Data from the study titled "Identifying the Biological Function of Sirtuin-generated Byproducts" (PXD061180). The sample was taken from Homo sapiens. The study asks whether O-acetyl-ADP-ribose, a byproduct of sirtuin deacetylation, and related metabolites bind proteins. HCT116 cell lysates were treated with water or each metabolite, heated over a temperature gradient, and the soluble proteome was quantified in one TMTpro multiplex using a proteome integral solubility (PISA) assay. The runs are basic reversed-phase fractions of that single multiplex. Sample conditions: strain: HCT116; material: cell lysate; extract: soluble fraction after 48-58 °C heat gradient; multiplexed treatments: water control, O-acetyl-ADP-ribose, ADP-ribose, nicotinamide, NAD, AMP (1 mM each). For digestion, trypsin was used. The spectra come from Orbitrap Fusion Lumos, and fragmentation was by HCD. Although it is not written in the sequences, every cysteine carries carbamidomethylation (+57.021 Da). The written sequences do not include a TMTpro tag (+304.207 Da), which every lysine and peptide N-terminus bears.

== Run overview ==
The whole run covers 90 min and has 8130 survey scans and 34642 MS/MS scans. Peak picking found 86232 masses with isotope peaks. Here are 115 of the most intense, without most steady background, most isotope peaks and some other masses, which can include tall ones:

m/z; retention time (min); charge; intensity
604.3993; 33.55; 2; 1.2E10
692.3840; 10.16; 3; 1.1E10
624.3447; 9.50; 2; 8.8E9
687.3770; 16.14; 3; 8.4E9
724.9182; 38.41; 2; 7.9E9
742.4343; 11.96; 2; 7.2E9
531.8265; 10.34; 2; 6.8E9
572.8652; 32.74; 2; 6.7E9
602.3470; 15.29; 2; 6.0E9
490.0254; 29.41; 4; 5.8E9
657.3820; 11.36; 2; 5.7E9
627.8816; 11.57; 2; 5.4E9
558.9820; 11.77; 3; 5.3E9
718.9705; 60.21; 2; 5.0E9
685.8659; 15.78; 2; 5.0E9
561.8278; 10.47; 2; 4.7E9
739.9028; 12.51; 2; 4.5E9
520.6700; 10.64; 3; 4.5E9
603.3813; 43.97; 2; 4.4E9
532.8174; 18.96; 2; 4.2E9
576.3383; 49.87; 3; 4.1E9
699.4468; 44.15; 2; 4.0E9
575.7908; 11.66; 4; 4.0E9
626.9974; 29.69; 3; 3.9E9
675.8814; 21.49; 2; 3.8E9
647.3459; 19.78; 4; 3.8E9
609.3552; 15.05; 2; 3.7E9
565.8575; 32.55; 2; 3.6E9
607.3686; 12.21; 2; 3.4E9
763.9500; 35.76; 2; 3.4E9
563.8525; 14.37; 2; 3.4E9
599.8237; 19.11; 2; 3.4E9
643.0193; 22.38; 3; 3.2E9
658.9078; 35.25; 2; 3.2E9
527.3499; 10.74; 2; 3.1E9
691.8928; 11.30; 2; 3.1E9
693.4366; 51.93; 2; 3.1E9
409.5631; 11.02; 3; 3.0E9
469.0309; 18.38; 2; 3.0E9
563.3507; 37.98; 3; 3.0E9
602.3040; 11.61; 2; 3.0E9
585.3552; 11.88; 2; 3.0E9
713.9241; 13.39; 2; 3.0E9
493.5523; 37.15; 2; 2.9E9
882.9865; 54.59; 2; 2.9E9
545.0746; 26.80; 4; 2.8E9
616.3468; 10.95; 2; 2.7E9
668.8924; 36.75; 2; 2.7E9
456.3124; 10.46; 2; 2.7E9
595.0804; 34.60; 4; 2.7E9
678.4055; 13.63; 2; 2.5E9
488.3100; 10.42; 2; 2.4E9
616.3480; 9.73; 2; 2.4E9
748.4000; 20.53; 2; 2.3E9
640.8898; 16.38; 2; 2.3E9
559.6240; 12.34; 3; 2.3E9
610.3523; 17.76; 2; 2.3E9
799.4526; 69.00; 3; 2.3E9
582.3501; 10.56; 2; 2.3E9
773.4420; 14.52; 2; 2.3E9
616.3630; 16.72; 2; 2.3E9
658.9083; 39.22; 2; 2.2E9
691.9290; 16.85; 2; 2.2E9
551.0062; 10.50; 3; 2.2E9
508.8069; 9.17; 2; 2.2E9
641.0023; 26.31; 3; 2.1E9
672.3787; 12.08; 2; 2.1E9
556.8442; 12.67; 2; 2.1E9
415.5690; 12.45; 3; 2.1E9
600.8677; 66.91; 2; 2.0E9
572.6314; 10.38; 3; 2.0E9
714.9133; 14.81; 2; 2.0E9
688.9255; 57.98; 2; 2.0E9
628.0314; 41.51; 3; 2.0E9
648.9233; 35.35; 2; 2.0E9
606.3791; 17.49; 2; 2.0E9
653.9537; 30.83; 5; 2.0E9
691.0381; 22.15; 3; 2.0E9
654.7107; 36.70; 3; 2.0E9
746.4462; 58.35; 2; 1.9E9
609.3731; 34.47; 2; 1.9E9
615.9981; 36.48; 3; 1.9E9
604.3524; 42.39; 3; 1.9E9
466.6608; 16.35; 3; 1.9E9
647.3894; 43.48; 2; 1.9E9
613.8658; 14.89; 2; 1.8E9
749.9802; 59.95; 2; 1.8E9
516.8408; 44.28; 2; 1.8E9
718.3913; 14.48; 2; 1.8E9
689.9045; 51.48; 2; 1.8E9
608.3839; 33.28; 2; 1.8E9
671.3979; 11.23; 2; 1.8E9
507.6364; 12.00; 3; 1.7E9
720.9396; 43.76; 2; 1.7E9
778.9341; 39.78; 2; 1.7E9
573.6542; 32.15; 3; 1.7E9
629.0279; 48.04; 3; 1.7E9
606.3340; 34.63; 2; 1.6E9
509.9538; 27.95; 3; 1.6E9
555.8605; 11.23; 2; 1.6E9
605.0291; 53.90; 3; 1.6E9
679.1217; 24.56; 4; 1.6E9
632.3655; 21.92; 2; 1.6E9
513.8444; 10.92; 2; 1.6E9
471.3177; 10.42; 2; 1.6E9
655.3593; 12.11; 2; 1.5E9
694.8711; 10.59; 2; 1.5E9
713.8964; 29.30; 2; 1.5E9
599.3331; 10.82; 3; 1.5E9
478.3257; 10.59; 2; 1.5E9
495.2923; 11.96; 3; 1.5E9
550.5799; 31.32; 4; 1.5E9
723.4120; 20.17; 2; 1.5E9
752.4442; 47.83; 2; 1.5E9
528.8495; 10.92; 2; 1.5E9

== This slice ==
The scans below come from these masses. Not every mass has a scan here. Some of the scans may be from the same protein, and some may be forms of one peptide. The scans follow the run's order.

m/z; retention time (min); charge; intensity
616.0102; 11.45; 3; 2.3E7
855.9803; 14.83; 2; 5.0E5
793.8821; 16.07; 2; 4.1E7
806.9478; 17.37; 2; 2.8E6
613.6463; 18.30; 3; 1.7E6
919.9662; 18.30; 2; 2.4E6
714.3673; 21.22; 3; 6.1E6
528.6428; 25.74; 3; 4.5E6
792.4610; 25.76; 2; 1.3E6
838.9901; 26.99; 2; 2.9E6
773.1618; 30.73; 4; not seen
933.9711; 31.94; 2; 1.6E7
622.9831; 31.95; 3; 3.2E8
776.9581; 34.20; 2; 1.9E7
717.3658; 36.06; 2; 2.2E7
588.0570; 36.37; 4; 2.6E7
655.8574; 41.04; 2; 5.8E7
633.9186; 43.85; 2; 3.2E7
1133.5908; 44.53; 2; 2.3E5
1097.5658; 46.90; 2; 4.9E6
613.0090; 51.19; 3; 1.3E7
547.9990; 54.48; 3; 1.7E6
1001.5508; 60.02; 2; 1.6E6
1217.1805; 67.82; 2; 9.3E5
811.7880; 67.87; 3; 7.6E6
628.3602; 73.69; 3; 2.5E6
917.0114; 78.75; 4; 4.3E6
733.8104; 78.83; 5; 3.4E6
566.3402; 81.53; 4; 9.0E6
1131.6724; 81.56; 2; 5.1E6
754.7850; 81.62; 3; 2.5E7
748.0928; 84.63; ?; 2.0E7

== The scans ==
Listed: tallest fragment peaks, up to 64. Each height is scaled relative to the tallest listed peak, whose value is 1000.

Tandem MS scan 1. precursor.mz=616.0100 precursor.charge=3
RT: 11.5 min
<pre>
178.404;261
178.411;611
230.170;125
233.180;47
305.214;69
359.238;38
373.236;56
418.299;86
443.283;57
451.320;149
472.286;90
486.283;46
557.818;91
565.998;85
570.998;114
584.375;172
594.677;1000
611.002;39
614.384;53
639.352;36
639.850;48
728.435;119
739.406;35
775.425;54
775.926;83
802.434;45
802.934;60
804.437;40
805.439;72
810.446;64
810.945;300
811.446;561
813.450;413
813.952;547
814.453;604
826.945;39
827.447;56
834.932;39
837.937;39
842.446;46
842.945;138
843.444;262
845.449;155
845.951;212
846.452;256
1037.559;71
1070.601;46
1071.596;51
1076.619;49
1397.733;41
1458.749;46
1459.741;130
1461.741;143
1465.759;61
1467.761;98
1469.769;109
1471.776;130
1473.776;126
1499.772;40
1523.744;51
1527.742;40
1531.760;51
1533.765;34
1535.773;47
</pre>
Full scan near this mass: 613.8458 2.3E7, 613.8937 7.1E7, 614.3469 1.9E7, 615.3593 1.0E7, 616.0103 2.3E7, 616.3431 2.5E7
Fragment ions:
451.320: y1 +K
614.384: y2 +Y
418.299: b1 +L
373.236: b4^2 +GNR
486.283: b6^2 +PE
1037.559: y6-CH4SO
594.677: precursor-CH4SO^3
305.214: tag ion
Peptide matches:
* LGNRPEM(ox)NYK, probability 0.90

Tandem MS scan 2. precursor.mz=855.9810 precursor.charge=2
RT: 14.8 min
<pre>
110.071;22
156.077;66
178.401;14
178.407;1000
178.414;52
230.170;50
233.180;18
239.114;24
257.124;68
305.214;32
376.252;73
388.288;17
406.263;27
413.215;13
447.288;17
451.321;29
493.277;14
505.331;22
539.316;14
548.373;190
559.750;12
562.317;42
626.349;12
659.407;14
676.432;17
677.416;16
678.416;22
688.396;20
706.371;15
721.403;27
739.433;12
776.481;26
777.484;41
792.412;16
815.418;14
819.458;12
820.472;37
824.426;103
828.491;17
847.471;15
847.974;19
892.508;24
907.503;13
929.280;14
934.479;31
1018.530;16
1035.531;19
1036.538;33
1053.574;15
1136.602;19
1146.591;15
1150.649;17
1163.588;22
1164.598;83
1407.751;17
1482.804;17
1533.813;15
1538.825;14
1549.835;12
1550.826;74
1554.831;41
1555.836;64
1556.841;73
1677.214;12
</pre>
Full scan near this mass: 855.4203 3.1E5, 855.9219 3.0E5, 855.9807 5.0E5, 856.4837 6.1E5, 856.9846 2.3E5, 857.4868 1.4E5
Fragment ions:
451.321: y1 +K
548.373: y2 +P
676.432: y3 +Q
777.484: y4 +T
892.508: y5 +D
376.252: b1 +A
447.288: b2 +A
562.317: b3 +D
706.371: b5 +GS
819.458: b6 +L
934.479: b7 +D
1035.531: b8 +T
1163.588: b9 +Q
659.407: y3-NH3
847.471: precursor-NH3^2
305.214: tag ion
847.974: precursor-NH3^2 M+1
Peptide matches:
* AADGSLDTQPK, probability 0.99

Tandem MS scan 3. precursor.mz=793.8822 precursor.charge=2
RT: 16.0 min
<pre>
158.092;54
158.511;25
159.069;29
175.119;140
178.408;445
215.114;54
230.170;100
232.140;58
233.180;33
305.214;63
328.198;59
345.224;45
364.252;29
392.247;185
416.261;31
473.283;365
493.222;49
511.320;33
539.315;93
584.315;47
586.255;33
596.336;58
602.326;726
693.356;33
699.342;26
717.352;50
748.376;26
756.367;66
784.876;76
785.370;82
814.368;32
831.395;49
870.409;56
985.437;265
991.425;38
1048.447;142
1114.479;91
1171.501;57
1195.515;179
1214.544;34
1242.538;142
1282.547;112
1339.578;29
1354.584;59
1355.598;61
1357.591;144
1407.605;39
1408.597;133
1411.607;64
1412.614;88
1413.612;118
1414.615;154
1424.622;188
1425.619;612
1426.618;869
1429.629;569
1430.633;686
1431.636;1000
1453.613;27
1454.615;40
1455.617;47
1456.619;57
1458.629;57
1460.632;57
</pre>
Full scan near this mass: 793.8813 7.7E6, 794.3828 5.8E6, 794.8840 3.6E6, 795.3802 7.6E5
Fragment ions:
175.119: y1 +R
232.140: y2 +G
345.224: y3 +L
416.261: y4 +A
473.283: y5 +G
602.326: y6 +E
717.352: y7 +D
831.395: y8 +N
991.425: y9 +C
1048.447: y10 +G
1195.515: y11 +F
392.247: b1 +S
539.315: b2 +F
596.336: b3 +G
756.367: b4 +C
870.409: b5 +N
985.437: b6 +D
1114.479: b7 +E
1171.501: b8 +G
1242.538: b9 +A
158.092: y1-NH3
215.114: y2-NH3
328.198: y3-NH3
584.315: y6-H2O
699.342: y7-H2O
814.368: y8-NH3
364.252: a1
511.320: a2
1214.544: a9
784.876: precursor-H2O^2
785.370: precursor-NH3^2
305.214: tag ion
Peptide matches:
* SFGCNDEGALGR, probability 0.99

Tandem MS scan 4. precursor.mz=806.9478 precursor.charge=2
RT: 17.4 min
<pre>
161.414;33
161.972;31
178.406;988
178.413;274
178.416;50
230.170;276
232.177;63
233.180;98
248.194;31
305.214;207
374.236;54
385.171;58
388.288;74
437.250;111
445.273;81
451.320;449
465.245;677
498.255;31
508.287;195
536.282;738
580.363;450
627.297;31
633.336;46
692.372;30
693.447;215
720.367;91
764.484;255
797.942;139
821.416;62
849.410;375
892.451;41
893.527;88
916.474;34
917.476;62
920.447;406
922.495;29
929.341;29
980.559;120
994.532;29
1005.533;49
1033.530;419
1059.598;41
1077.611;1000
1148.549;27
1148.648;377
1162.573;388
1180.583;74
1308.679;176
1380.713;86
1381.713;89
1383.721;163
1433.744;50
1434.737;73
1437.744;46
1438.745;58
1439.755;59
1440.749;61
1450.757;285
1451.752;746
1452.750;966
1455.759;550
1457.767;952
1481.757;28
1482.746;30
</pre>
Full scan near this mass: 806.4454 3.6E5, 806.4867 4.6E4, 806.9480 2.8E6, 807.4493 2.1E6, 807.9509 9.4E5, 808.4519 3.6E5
Fragment ions:
451.320: y1 +K
580.363: y2 +E
693.447: y3 +I
764.484: y4 +A
893.527: y5 +E
980.559: y6 +S
1077.611: y7 +P
1148.648: y8 +A
465.245: b1 +C
536.282: b2 +A
633.336: b3 +P
720.367: b4 +S
849.410: b5 +E
920.447: b6 +A
1033.530: b7 +I
1162.573: b8 +E
374.236: y4-NH3^2
1059.598: y7-H2O
437.250: a1
508.287: a2
692.372: a4
821.416: a5
892.451: a6
1005.533: a7
797.942: precursor-H2O^2
385.171: internal APSE
498.255: internal PSEAI
627.297: internal PSEAIE
305.214: tag ion
Peptide matches:
* CAPSEAIEK, probability 0.99

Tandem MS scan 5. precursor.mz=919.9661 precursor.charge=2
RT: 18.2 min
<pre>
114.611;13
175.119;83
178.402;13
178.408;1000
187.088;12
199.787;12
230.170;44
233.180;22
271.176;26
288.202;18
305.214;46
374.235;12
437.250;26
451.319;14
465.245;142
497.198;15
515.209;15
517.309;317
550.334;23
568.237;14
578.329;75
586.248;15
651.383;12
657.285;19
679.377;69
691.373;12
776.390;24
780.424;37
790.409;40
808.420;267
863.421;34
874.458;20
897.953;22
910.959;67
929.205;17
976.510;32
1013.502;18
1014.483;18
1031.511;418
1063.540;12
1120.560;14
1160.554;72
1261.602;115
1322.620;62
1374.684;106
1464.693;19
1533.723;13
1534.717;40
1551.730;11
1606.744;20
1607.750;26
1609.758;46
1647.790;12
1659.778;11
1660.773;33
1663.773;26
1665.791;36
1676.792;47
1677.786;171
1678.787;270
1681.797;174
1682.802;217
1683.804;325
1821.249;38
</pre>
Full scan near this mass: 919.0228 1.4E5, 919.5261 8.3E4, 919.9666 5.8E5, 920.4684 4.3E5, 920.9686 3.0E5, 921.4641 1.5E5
Fragment ions:
175.119: y1 +R
288.202: y2 +I
517.309: y5 +AAS
776.390: y8 +GSD
863.421: y9 +S
1031.511: y11 +PA
1160.554: y12 +E
1261.602: y13 +T
1374.684: y14 +L
465.245: b1 +C
578.329: b2 +L
679.377: b3 +T
808.420: b4 +E
976.510: b6 +PA
1063.540: b7 +S
1120.560: b8 +G
1322.620: b10 +SD
1464.693: b12 +AA
1551.730: b13 +S
271.176: y2-NH3
1013.502: y11-H2O
1014.483: y11-NH3
790.409: b4-H2O
1533.723: b13-H2O
437.250: a1
550.334: a2
651.383: a3
780.424: a4
910.959: precursor-H2O^2
515.209: internal PASGSD
305.214: tag ion
Peptide matches:
* CLTEPASGSDAASIR, probability 0.99

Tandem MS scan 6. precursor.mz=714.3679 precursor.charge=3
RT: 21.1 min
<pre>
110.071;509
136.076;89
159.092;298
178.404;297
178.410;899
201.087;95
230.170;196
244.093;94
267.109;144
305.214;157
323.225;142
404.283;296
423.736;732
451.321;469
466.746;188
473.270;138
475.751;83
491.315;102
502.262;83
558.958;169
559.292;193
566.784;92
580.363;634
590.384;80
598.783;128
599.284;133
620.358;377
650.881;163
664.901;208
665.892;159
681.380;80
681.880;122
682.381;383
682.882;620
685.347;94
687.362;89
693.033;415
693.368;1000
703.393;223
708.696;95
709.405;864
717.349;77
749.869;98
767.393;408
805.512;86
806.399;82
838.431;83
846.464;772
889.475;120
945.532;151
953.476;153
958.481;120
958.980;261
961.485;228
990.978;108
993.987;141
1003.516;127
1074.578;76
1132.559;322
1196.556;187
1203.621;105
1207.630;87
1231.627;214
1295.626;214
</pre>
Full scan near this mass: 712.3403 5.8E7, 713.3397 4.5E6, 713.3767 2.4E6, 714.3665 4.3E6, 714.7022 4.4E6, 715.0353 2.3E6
Fragment ions:
451.321: y1 +K
580.363: y2 +E
709.405: y3 +E
846.464: y4 +H
423.736: y4^2
945.532: y5 +V
473.270: y5^2
1074.578: y6 +E
404.283: b1 +V
491.315: b2 +S
620.358: b3 +E
767.393: b4 +M(ox)
953.476: b5 +W
1196.556: b7 +NE
1295.626: b8 +V
703.393: b4-CH4SO
889.475: b5-CH4SO
1003.516: b6-CH4SO
1132.559: b7-CH4SO
1231.627: b8-CH4SO
693.033: precursor-CH4SO^3
708.696: precursor-NH3^3
244.093: internal NE
267.109: internal HE
110.071: immonium H
159.092: immonium W
305.214: tag ion
693.368: precursor-CH4SO^3 M+1
Peptide matches:
* VSEM(ox)WNEVHEEK, probability 0.99

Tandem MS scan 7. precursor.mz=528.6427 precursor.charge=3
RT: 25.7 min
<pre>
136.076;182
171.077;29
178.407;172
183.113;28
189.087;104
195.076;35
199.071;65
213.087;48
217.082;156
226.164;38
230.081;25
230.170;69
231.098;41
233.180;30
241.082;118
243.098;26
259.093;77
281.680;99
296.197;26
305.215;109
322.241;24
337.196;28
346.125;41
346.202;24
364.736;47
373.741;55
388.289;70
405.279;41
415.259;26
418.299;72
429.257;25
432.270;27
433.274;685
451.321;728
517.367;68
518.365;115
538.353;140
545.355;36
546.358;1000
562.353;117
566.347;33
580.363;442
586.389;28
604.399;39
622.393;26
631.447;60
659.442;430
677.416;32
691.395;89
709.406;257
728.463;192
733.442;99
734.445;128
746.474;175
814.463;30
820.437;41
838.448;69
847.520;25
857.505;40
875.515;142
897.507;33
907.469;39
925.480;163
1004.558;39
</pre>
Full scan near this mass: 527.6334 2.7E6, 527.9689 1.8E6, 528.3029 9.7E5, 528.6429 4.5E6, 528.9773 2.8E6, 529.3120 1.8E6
Fragment ions:
451.321: y1 +K
226.164: y1^2
580.363: y2 +E
709.406: y3 +E
838.448: y4 +E
925.480: y5 +S
433.274: b1 +Q
546.358: b2 +L
659.442: b3 +L
746.474: b4 +S
875.515: b5 +E
1004.558: b6 +E
562.353: y2-H2O
281.680: y2-H2O^2
691.395: y3-H2O
346.202: y3-H2O^2
820.437: y4-H2O
907.469: y5-H2O
728.463: b4-H2O
857.505: b5-H2O
405.279: a1
518.365: a2
631.447: a3
847.520: a5
189.087: internal SE-CO
199.071: internal SE-H2O
217.082: internal SE
231.098: internal EE-CO
241.082: internal EE-H2O
259.093: internal EE
346.125: internal SEE
305.215: tag ion
Peptide matches:
* QLLSEEEK, probability 0.99

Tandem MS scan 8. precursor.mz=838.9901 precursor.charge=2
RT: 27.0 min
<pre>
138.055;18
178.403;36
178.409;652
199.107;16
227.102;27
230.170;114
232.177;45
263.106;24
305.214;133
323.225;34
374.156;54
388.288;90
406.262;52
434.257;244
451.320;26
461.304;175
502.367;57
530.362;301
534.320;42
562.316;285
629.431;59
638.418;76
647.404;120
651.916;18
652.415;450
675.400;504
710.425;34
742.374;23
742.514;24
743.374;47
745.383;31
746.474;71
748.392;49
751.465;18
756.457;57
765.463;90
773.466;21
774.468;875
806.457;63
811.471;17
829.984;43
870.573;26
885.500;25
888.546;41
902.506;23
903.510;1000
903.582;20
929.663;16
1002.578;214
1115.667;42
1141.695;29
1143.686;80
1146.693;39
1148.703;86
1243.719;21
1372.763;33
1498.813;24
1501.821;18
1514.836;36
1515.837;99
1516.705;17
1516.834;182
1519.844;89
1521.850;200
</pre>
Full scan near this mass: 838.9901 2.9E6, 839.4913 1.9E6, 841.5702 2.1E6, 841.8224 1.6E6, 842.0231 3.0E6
Fragment ions:
374.156: y3 +PEE
806.457: y4 +K
903.510: y5 +P
1002.578: y6 +V
1115.667: y7 +I
1243.719: y8 +Q
434.257: b1 +E
562.316: b2 +Q
675.400: b3 +I
774.468: b4 +V
652.415: b6^2 +PK
765.463: b8^2 +PE
885.500: y5-H2O
756.457: b4-H2O
406.262: a1
534.320: a2
647.404: a3
746.474: a4
829.984: precursor-H2O^2
199.107: internal PE-CO
227.102: internal PE
502.367: internal PK-CO
530.362: internal PK
629.431: internal VPK
742.514: internal IVPK
305.214: tag ion
Peptide matches:
* EQIVPKPEE, probability 0.99

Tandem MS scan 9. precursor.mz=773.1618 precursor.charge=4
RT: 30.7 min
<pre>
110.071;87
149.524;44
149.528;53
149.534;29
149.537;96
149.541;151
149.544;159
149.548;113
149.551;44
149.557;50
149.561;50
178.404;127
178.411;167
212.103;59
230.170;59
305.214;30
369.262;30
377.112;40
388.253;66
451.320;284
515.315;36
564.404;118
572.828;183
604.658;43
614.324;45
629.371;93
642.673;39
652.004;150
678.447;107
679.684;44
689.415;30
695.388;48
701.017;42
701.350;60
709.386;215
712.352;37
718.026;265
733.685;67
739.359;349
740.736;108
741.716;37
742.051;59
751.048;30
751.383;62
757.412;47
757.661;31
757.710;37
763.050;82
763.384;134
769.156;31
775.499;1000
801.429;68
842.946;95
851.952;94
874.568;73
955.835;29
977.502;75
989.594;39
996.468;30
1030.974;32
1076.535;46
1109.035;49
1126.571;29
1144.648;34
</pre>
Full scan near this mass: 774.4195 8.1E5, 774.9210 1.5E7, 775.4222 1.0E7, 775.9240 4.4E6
Fragment ions:
451.320: y1 +K
564.404: y2 +I
678.447: y3 +N
775.499: y4 +P
388.253: y4^2
874.568: y5 +V
989.594: y6 +D
369.262: b1^2 +K
515.315: b3^2 +YE
1144.648: b4 +D
572.828: b4^2
629.371: b5^2 +I
709.386: b6^2 +C
801.429: b8^2 +PS
851.952: b9^2 +T
977.502: b11^2 +HN
652.004: b11^3
701.017: b12^3 +M(ox)
739.359: b13^3 +D
842.946: b9-H2O^2
212.103: internal PN
377.112: internal NM(ox)D
110.071: immonium H
305.214: tag ion
701.350: b12^3 M+1
Peptide matches:
* KYEDICPSTHNM(ox)DVPNIK, probability 0.99

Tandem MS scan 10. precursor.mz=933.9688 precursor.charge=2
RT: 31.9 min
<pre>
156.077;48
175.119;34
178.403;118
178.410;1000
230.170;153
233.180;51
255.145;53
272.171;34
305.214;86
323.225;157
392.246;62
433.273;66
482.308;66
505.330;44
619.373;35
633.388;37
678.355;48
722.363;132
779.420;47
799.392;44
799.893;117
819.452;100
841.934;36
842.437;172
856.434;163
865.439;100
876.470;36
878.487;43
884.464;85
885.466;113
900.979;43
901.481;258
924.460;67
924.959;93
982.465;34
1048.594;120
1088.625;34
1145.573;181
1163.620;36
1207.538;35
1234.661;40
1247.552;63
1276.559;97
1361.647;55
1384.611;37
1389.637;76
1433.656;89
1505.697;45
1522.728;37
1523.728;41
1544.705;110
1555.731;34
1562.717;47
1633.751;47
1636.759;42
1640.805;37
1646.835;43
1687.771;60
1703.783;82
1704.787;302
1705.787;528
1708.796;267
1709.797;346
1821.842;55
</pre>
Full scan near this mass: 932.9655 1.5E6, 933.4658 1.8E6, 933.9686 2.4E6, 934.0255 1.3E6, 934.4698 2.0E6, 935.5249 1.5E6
Fragment ions:
175.119: y1 +R
272.171: y2 +P
482.308: y4 +PL
884.464: y7 +ECI
433.273: b1 +Q
619.373: b3 +SV
255.145: y2-NH3
982.465: y8-NH3
305.214: tag ion
885.466: y7 M+1
Peptide matches:
* QSVSCDECIPLPR with an M+2 precursor, probability 0.85

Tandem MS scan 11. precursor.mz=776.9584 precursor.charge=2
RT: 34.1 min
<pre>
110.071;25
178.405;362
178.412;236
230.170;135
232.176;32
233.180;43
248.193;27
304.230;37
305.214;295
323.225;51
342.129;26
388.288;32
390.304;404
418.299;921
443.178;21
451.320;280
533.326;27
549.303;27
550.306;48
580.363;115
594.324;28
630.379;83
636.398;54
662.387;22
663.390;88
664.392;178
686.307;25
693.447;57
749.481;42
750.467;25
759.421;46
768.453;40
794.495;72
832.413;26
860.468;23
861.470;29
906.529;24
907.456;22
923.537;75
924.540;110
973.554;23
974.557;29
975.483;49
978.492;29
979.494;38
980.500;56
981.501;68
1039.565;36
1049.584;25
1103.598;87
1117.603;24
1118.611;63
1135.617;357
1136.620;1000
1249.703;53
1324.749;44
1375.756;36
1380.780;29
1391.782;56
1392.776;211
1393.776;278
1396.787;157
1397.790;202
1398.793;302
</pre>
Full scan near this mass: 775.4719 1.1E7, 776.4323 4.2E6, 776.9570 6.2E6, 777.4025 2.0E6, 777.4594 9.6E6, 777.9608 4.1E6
Fragment ions:
451.320: y1 +K
580.363: y2 +E
693.447: y3 +L
794.495: y4 +T
923.537: y5 +E
1135.617: y7 +PD
418.299: b1 +I
630.379: b3 +PD
759.421: b4 +E
860.468: b5 +T
973.554: b6 +L
1117.603: y7-H2O
390.304: a1
342.129: internal PDE
443.178: internal PDET
305.214: tag ion
Peptide matches:
* IPDETLEK, probability 0.99

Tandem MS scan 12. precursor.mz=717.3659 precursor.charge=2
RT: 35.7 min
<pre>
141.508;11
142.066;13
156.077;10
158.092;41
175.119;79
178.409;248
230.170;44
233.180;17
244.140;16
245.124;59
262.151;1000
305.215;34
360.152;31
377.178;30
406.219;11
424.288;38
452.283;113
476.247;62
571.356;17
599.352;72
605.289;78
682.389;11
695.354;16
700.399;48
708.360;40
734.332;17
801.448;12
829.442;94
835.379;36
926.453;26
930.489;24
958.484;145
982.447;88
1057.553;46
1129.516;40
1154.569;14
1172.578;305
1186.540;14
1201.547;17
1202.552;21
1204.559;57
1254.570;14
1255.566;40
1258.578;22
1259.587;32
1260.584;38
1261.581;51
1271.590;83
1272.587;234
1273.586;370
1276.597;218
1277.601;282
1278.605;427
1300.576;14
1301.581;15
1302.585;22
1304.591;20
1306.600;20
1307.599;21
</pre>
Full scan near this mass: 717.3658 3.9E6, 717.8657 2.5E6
Fragment ions:
175.119: y1 +R
262.151: y2 +S
377.178: y3 +D
476.247: y4 +V
605.289: y5 +E
734.332: y6 +E
835.379: y7 +T
982.447: y8 +F
452.283: b1 +F
599.352: b2 +F
700.399: b3 +T
829.442: b4 +E
958.484: b5 +E
1057.553: b6 +V
1172.578: b7 +D
158.092: y1-NH3
244.140: y2-H2O
245.124: y2-NH3
360.152: y3-NH3
682.389: b3-H2O
1154.569: b7-H2O
424.288: a1
571.356: a2
801.448: a4
930.489: a5
708.360: precursor-H2O^2
305.215: tag ion
Peptide matches:
* FFTEEVDSR, probability 0.99

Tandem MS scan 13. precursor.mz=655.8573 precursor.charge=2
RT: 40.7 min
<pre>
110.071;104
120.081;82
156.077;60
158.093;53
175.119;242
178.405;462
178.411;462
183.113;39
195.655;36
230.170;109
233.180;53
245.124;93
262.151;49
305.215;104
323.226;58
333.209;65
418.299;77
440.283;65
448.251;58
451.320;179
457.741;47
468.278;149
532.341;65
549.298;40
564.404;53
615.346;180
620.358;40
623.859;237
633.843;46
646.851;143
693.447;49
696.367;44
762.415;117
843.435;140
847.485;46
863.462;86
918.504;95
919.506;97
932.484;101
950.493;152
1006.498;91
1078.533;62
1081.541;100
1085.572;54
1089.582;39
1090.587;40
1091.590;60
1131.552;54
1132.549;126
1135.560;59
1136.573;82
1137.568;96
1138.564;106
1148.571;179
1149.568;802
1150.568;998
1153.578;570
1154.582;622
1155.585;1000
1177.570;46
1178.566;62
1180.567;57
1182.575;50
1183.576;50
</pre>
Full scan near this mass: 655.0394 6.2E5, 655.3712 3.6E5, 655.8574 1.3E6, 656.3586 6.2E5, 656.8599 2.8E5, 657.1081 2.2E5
Fragment ions:
175.119: y1 +R
262.151: y2 +S
448.251: y4 +SV
549.298: y5 +T
696.367: y6 +F
843.435: y7 +F
468.278: b1 +Y
615.346: b2 +F
762.415: b3 +F
863.462: b4 +T
950.493: b5 +S
158.093: y1-NH3
245.124: y2-NH3
932.484: b5-H2O
440.283: a1
646.851: precursor-H2O^2
120.081: immonium F
305.215: tag ion
Peptide matches:
* YFFTSVSR, probability 0.99

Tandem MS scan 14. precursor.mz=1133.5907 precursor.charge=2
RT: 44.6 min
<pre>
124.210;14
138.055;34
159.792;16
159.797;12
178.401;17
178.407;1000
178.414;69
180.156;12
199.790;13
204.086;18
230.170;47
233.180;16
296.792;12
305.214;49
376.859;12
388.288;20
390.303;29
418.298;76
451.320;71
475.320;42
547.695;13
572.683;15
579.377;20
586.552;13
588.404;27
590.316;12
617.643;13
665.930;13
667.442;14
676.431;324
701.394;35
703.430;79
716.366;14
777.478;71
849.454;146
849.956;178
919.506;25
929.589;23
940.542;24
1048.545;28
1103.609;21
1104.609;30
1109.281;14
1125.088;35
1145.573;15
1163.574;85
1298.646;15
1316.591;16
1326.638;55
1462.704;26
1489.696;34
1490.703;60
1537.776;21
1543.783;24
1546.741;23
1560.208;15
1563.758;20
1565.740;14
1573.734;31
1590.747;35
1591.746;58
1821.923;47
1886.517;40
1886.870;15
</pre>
Fragment ions:
451.320: y1 +K
579.377: y2 +Q
676.431: y3 +P
777.478: y4 +T
940.542: y5 +Y
1103.609: y6 +Y
1563.758: y10
418.298: b1 +L
475.320: b2 +G
588.404: b3 +L
703.430: b4 +D
919.506: b6 +SE
1048.545: b7 +E
1163.574: b8 +D
1326.638: b9 +Y
1489.696: b10 +Y
1590.747: b11 +T
1145.573: b8-H2O
390.303: a1
1298.646: a9
305.214: tag ion
1490.703: b10 M+1
1591.746: b11 M+1
Peptide matches:
* LGLDSEEDYYTPQK, probability 0.99

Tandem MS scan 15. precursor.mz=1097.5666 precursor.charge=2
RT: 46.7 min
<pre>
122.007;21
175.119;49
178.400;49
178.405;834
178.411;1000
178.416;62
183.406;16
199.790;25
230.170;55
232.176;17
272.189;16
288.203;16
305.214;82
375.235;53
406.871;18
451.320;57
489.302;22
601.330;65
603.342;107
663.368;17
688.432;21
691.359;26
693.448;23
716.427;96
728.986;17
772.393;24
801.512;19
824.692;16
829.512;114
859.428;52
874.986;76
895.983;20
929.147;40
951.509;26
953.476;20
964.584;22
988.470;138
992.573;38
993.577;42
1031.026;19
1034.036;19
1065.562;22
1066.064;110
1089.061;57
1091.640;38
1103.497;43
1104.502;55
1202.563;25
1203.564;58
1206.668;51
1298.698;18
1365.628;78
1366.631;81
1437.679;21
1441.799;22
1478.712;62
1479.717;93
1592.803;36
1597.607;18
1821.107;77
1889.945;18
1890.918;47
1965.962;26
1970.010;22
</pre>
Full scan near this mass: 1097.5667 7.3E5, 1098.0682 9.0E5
Fragment ions:
175.119: y1 +R
288.203: y2 +I
375.235: y3 +S
601.330: y5 +PE
772.393: y7 +GN
859.428: y8 +S
988.470: y9 +E
1103.497: y10 +D
1202.563: y11 +V
1365.628: y12 +Y
1478.712: y13 +L
489.302: b2 +PS
603.342: b3 +N
716.427: b4 +I
829.512: b5 +L
992.573: b6 +Y
1091.640: b7 +V
1206.668: b8 +D
688.432: a4
801.512: a5
964.584: a6
1089.061: precursor-NH3^2
305.214: tag ion
993.577: b6 M+1
1104.502: y10 M+1
1366.631: y12 M+1
1479.717: y13 M+1
Peptide matches:
* PSNILYVDESGNPESIR, probability 0.99

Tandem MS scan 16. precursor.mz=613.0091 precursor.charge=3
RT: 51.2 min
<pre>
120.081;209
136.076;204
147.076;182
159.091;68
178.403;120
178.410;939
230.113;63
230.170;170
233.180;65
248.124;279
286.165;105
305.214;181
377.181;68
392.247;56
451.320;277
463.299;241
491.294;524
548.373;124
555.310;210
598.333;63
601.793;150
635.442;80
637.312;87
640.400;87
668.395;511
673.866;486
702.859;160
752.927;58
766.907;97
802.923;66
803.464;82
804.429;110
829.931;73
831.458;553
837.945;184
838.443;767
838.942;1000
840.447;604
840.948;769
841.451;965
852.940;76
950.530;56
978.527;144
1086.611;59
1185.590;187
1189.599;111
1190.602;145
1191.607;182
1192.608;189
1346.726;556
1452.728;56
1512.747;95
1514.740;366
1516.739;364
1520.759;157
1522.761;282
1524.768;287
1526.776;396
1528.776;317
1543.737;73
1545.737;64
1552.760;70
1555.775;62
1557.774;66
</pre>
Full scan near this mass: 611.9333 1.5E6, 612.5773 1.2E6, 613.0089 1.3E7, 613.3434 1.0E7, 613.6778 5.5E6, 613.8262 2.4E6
Fragment ions:
451.320: y1 +K
635.442: y3 +AI
1086.611: y8
1346.726: y10 +PY
673.866: y10^2
491.294: b1 +W
463.299: a1
136.076: immonium Y
159.091: immonium W
305.214: tag ion
Peptide matches:
* WPYAGTAEAIK plus a sodium ion in place of a proton (+21.982 Da), site not determined, probability 0.25

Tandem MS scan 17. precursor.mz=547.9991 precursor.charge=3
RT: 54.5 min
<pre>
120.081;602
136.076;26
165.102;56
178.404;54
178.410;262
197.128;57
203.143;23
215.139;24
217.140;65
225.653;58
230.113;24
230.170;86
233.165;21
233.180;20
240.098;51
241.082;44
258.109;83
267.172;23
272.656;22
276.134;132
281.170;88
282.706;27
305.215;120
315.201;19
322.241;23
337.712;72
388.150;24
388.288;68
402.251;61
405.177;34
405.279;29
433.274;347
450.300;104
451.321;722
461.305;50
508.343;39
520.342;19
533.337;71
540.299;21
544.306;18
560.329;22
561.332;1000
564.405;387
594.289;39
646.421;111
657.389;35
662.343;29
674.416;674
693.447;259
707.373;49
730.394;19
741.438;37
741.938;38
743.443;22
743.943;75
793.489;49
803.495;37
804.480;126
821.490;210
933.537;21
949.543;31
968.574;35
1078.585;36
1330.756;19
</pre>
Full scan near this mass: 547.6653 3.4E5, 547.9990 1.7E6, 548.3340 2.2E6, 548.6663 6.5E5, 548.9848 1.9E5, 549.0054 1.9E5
Fragment ions:
451.321: y1 +K
564.405: y2 +L
282.706: y2^2
693.447: y3 +E
968.574: y5 +FQ
433.274: b1 +Q
561.332: b2 +Q
674.416: b3 +L
821.490: b4 +F
949.543: b5 +Q
1078.585: b6 +E
803.495: y4-H2O
804.480: y4-NH3
402.251: y4-H2O^2
544.306: b2-NH3
657.389: b3-NH3
405.279: a1
533.337: a2
646.421: a3
793.489: a4
230.113: internal QE-CO
240.098: internal QE-H2O
258.109: internal QE
276.134: internal FQ
405.177: internal FQE
120.081: immonium F
305.215: tag ion
Peptide matches:
* QQLFQELK, probability 0.99

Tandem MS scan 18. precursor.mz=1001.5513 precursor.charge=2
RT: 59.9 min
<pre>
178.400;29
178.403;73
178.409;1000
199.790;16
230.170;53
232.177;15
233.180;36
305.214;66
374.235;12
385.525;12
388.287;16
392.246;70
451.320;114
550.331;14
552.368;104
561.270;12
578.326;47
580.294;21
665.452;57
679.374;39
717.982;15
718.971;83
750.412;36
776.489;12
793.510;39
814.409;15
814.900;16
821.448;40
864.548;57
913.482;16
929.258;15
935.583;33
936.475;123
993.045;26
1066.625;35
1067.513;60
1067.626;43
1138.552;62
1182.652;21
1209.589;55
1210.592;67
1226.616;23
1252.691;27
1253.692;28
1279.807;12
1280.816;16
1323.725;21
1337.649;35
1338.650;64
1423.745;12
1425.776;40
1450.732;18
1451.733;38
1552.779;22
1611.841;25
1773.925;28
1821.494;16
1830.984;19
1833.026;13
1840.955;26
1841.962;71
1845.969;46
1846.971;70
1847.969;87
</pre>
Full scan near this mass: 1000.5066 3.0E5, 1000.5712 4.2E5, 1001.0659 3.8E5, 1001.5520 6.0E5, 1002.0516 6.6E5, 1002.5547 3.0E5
Fragment ions:
451.320: y1 +K
552.368: y2 +T
665.452: y3 +I
793.510: y4 +Q
864.548: y5 +A
935.583: y6 +A
1066.625: y7 +M
1252.691: y9 +AD
1323.725: y10 +A
392.246: b1 +S
578.326: b2 +W
679.374: b3 +T
750.412: b4 +A
821.448: b5 +A
936.475: b6 +D
1067.513: b7 +M
1138.552: b8 +A
1209.589: b9 +A
1337.649: b10 +Q
1450.732: b11 +I
776.489: y4-NH3
550.331: a2
993.045: precursor-NH3^2
305.214: tag ion
1067.626: y7 M+1
1210.592: b9 M+1
1253.692: y9 M+1
Peptide matches:
* SWTAADMAAQITK, probability 0.99

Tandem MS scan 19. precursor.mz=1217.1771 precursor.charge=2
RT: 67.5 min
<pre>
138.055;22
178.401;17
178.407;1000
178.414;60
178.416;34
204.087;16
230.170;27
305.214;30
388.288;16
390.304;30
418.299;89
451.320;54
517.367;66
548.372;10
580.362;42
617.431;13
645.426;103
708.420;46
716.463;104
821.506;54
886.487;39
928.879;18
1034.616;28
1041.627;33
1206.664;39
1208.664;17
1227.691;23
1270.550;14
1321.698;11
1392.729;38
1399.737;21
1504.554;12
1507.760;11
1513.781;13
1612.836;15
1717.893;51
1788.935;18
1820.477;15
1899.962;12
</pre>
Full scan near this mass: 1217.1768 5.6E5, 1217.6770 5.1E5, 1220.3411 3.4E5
Fragment ions:
451.320: y1 +K
580.362: y2 +E
708.420: y3 +Q
821.506: y4 +L
1034.616: y6 +NV
1206.664: y8 +GD
1321.698: y9 +D
1392.729: y10 +A
1507.760: y11 +D
1717.893: y13 +PL
1788.935: y14 +A
418.299: b1 +L
517.367: b2 +V
645.426: b3 +Q
716.463: b4 +A
1041.627: b7 +PLD
1227.691: b9 +AD
1399.737: b11 +GD
1513.781: b12 +N
1612.836: b13 +V
1899.962: y15-NH3
390.304: a1
617.431: a3
1208.664: precursor-NH3^2
305.214: tag ion
Peptide matches:
* LVQAPLDADGDNVLQEK, probability 0.99

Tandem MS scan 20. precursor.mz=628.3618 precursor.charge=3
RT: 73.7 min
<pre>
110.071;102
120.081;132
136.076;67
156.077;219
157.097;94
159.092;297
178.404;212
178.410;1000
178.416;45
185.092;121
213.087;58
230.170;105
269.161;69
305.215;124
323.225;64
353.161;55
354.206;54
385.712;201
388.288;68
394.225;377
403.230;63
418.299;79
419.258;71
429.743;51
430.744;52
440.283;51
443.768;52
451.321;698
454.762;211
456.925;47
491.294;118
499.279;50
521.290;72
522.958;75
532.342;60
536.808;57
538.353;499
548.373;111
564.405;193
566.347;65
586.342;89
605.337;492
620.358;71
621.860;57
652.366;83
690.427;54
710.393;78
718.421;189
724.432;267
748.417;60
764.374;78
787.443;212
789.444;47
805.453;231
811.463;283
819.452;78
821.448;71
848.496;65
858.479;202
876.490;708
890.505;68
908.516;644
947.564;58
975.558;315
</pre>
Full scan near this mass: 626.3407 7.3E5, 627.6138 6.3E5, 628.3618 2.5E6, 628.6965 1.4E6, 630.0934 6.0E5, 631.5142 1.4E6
Fragment ions:
451.321: y1 +K
538.353: y2 +S
724.432: y3 +W
811.463: y4 +S
908.516: y5 +P
454.762: y5^2
491.294: b1 +W
605.337: b2 +N
718.421: b3 +I
805.453: b4 +S
876.490: b5 +A
975.558: b6 +V
354.206: y3-NH3^2
890.505: y5-H2O
787.443: b4-H2O
858.479: b5-H2O
690.427: a3
848.496: a5
947.564: a6
157.097: internal PS-CO
185.092: internal PS
159.092: immonium W
305.215: tag ion
Peptide matches:
* WNISAVPSWSK, probability 0.99

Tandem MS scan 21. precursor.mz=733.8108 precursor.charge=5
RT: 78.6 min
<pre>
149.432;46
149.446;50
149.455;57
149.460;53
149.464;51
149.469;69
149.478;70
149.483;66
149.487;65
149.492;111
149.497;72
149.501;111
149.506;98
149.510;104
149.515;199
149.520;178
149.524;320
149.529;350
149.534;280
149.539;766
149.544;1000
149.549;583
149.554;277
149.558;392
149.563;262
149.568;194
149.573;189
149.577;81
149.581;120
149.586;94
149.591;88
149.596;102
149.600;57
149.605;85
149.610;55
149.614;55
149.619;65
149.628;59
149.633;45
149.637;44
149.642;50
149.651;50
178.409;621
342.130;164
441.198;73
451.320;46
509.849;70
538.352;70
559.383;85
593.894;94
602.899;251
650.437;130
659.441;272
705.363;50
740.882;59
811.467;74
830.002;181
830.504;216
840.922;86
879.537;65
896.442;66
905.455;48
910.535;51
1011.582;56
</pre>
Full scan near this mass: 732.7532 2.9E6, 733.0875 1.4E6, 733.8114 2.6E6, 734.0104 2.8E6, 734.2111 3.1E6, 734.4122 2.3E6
Fragment ions:
451.320: y1 +K
538.352: y2 +S
811.467: y4 +CL
910.535: y5 +V
1011.582: y6 +T
705.363: y10^2
740.882: y11^2 +A
840.922: y13^2 +AE
509.849: b4^2
559.383: b5^2 +V
602.899: b6^2 +S
659.441: b7^2 +I
830.002: b10^2 +PED
879.537: b11^2 +V
896.442: y14-NH3^2
593.894: b6-H2O^2
650.437: b7-H2O^2
830.504: b10^2 M+1
Peptide matches:
* KPALVSIPEDVVQAEAGGM(ox)HTVCLSK, probability 0.98

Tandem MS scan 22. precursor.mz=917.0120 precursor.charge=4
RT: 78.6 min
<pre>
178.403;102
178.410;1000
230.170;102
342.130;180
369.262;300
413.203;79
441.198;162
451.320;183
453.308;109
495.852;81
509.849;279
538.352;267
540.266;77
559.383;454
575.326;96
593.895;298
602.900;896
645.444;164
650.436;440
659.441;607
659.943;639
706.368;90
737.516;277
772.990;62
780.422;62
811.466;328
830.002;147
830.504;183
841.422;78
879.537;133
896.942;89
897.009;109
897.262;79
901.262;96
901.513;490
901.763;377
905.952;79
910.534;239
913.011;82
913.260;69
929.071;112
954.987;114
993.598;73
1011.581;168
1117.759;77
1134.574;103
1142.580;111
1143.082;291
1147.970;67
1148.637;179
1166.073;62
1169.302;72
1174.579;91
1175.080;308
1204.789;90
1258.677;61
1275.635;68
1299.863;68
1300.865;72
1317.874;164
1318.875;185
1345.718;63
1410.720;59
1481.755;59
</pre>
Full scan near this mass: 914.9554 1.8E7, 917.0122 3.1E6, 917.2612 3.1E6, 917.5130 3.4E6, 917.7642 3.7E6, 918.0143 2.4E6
Same neutral mass as scan 21, in a different charge state and at about the same time. Shared peaks include that scan's b7^2, b10^2, b11^2, y1, y2, y4, y5 and y6.
Fragment ions:
451.320: y1 +K
538.352: y2 +S
811.466: y4 +CL
910.534: y5 +V
1011.581: y6 +T
1148.637: y7 +H
1174.579: y19^2
737.516: b1 +K
369.262: b1^2
453.308: b3^2 +PA
509.849: b4^2 +L
1117.759: b5 +V
559.383: b5^2
1204.789: b6 +S
602.900: b6^2
1317.874: b7 +I
659.441: b7^2
830.002: b10^2 +PED
879.537: b11^2 +V
929.071: b12^2 +V
1345.718: y10-CH4SO
1142.580: y19-CH4SO^2
1166.073: y19-NH3^2
593.895: b6-H2O^2
1299.863: b7-H2O
650.436: b7-H2O^2
342.130: internal PED
441.198: internal PEDV
540.266: internal PEDVV
659.943: b7^2 M+1
830.504: b10^2 M+1
1143.082: y19-CH4SO^2 M+1
1300.865: b7-H2O M+1
1318.875: b7 M+1
Peptide matches:
* KPALVSIPEDVVQAEAGGM(ox)HTVCLSK, probability 0.99

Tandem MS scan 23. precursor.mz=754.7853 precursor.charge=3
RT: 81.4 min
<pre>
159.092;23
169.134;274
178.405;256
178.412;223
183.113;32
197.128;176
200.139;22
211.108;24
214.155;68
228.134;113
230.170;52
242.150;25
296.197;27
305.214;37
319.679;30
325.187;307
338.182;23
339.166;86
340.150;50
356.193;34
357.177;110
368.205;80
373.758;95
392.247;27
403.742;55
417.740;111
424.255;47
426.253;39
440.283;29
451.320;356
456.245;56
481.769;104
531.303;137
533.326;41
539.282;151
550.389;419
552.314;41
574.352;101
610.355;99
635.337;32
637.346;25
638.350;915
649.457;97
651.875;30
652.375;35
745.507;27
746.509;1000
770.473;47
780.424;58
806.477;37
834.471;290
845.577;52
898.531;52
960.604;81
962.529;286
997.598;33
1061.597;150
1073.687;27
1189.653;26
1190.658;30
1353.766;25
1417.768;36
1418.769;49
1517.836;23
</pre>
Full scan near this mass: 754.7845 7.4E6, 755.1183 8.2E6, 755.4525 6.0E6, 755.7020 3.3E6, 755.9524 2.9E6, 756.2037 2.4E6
Fragment ions:
451.320: y1 +K
550.389: y2 +V
649.457: y3 +V
746.509: y4 +P
373.758: y4^2
845.577: y5 +V
960.604: y6 +D
1073.687: y7 +L
392.247: b1 +S
539.282: b2 +M(ox)
638.350: b3 +V
834.471: b5 +PV
962.529: b6 +Q
1061.597: b7 +V
1189.653: b8 +Q
1417.768: b10 +LD
574.352: b3-CH4SO
770.473: b5-CH4SO
898.531: b6-CH4SO
997.598: b7-CH4SO
1353.766: b10-CH4SO
610.355: a3
806.477: a5
169.134: internal VP-CO
197.128: internal VP
200.139: internal VQ-CO
214.155: internal QL-CO
228.134: internal VQ
242.150: internal QL
296.197: internal VPV
325.187: internal PVQ
356.193: internal QVQ
357.177: internal QLD
424.255: internal VPVQ
456.245: internal VQLD
552.314: internal PVQVQ
305.214: tag ion
1190.658: b8 M+1
1418.769: b10 M+1
Peptide matches:
* SM(ox)VPVQVQLDVPVVK, probability 0.99

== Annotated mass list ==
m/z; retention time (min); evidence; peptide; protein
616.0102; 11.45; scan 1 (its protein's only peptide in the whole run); LGNRPEM(ox)NYK; PHAX (rests on one peptide)
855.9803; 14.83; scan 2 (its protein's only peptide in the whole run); AADGSLDTQPK; TCF3 (rests on one peptide)
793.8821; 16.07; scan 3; SFGCNDEGALGR; RCC1
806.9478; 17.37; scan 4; CAPSEAIEK; PTPA
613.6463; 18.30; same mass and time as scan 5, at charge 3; CLTEPASGSDAASIR; ACAD9
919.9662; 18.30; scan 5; CLTEPASGSDAASIR; ACAD9
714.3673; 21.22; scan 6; VSEM(ox)WNEVHEEK; PTPA
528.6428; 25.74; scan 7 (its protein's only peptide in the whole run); QLLSEEEK; TTK (rests on one peptide)
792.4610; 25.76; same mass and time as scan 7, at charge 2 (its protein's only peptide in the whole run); QLLSEEEK; TTK (rests on one peptide)
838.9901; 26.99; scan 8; EQIVPKPEE; RPL17
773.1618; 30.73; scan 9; KYEDICPSTHNM(ox)DVPNIK; EIF5A (or a close relative)
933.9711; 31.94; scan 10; QSVSCDECIPLPR with an M+2 precursor; PTPA
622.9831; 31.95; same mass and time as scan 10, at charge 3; QSVSCDECIPLPR with an M+2 precursor; PTPA
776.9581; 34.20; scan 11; IPDETLEK; ACAD9
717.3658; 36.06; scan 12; FFTEEVDSR; ACAD9
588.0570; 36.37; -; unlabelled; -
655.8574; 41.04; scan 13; YFFTSVSR; HLA-A
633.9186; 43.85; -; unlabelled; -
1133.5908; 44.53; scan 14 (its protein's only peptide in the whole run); LGLDSEEDYYTPQK; NEK9 (rests on one peptide)
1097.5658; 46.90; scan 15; PSNILYVDESGNPESIR; RPS6KA3
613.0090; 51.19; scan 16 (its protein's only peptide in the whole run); WPYAGTAEAIK, carrying a sodium ion in place of a proton (+21.982 Da) at an undetermined site (only a guess); GATD3, if the peptide is right (rests on one peptide)
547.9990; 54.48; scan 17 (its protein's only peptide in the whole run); QQLFQELK; RIC8A (rests on one peptide)
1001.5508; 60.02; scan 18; SWTAADMAAQITK; HLA-A (or a close relative)
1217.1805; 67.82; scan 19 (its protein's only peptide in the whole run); LVQAPLDADGDNVLQEK; KIF23 (rests on one peptide)
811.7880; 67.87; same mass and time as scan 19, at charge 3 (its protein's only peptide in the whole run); LVQAPLDADGDNVLQEK; KIF23 (rests on one peptide)
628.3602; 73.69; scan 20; WNISAVPSWSK; PTPA
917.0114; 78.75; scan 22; KPALVSIPEDVVQAEAGGM(ox)HTVCLSK; RCC1
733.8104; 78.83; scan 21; KPALVSIPEDVVQAEAGGM(ox)HTVCLSK; RCC1
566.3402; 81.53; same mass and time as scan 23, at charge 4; SM(ox)VPVQVQLDVPVVK; RCC1
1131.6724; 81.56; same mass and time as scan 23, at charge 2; SM(ox)VPVQVQLDVPVVK; RCC1
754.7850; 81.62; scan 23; SM(ox)VPVQVQLDVPVVK; RCC1
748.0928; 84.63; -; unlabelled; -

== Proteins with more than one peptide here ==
- Scans 3, 21, 22 and 23: 3 peptides of Regulator of chromosome condensation (RCC1, P18754). These scans cover residues 59-84, 90-101 and 162-176 of its 421 residues.
- Scans 4, 6, 10 and 20: 4 peptides of Serine/threonine-protein phosphatase 2A activator (PTPA, Q15257). These scans cover residues 70-81, 87-99, 103-111 and 311-321 of its 358 residues.
- Scans 5, 11 and 12: 3 peptides of Complex I assembly factor ACAD9, mitochondrial (ACAD9, Q9H845). These scans cover residues 77-85, 93-100 and 179-193 of its 621 residues.
- Scans 13 and 18: 2 peptides of HLA class I histocompatibility antigen, A alpha chain (HLA-A, P04439). These scans cover residues 31-38 and 156-168 of its 365 residues. 1 of the peptides could also come from a close relative.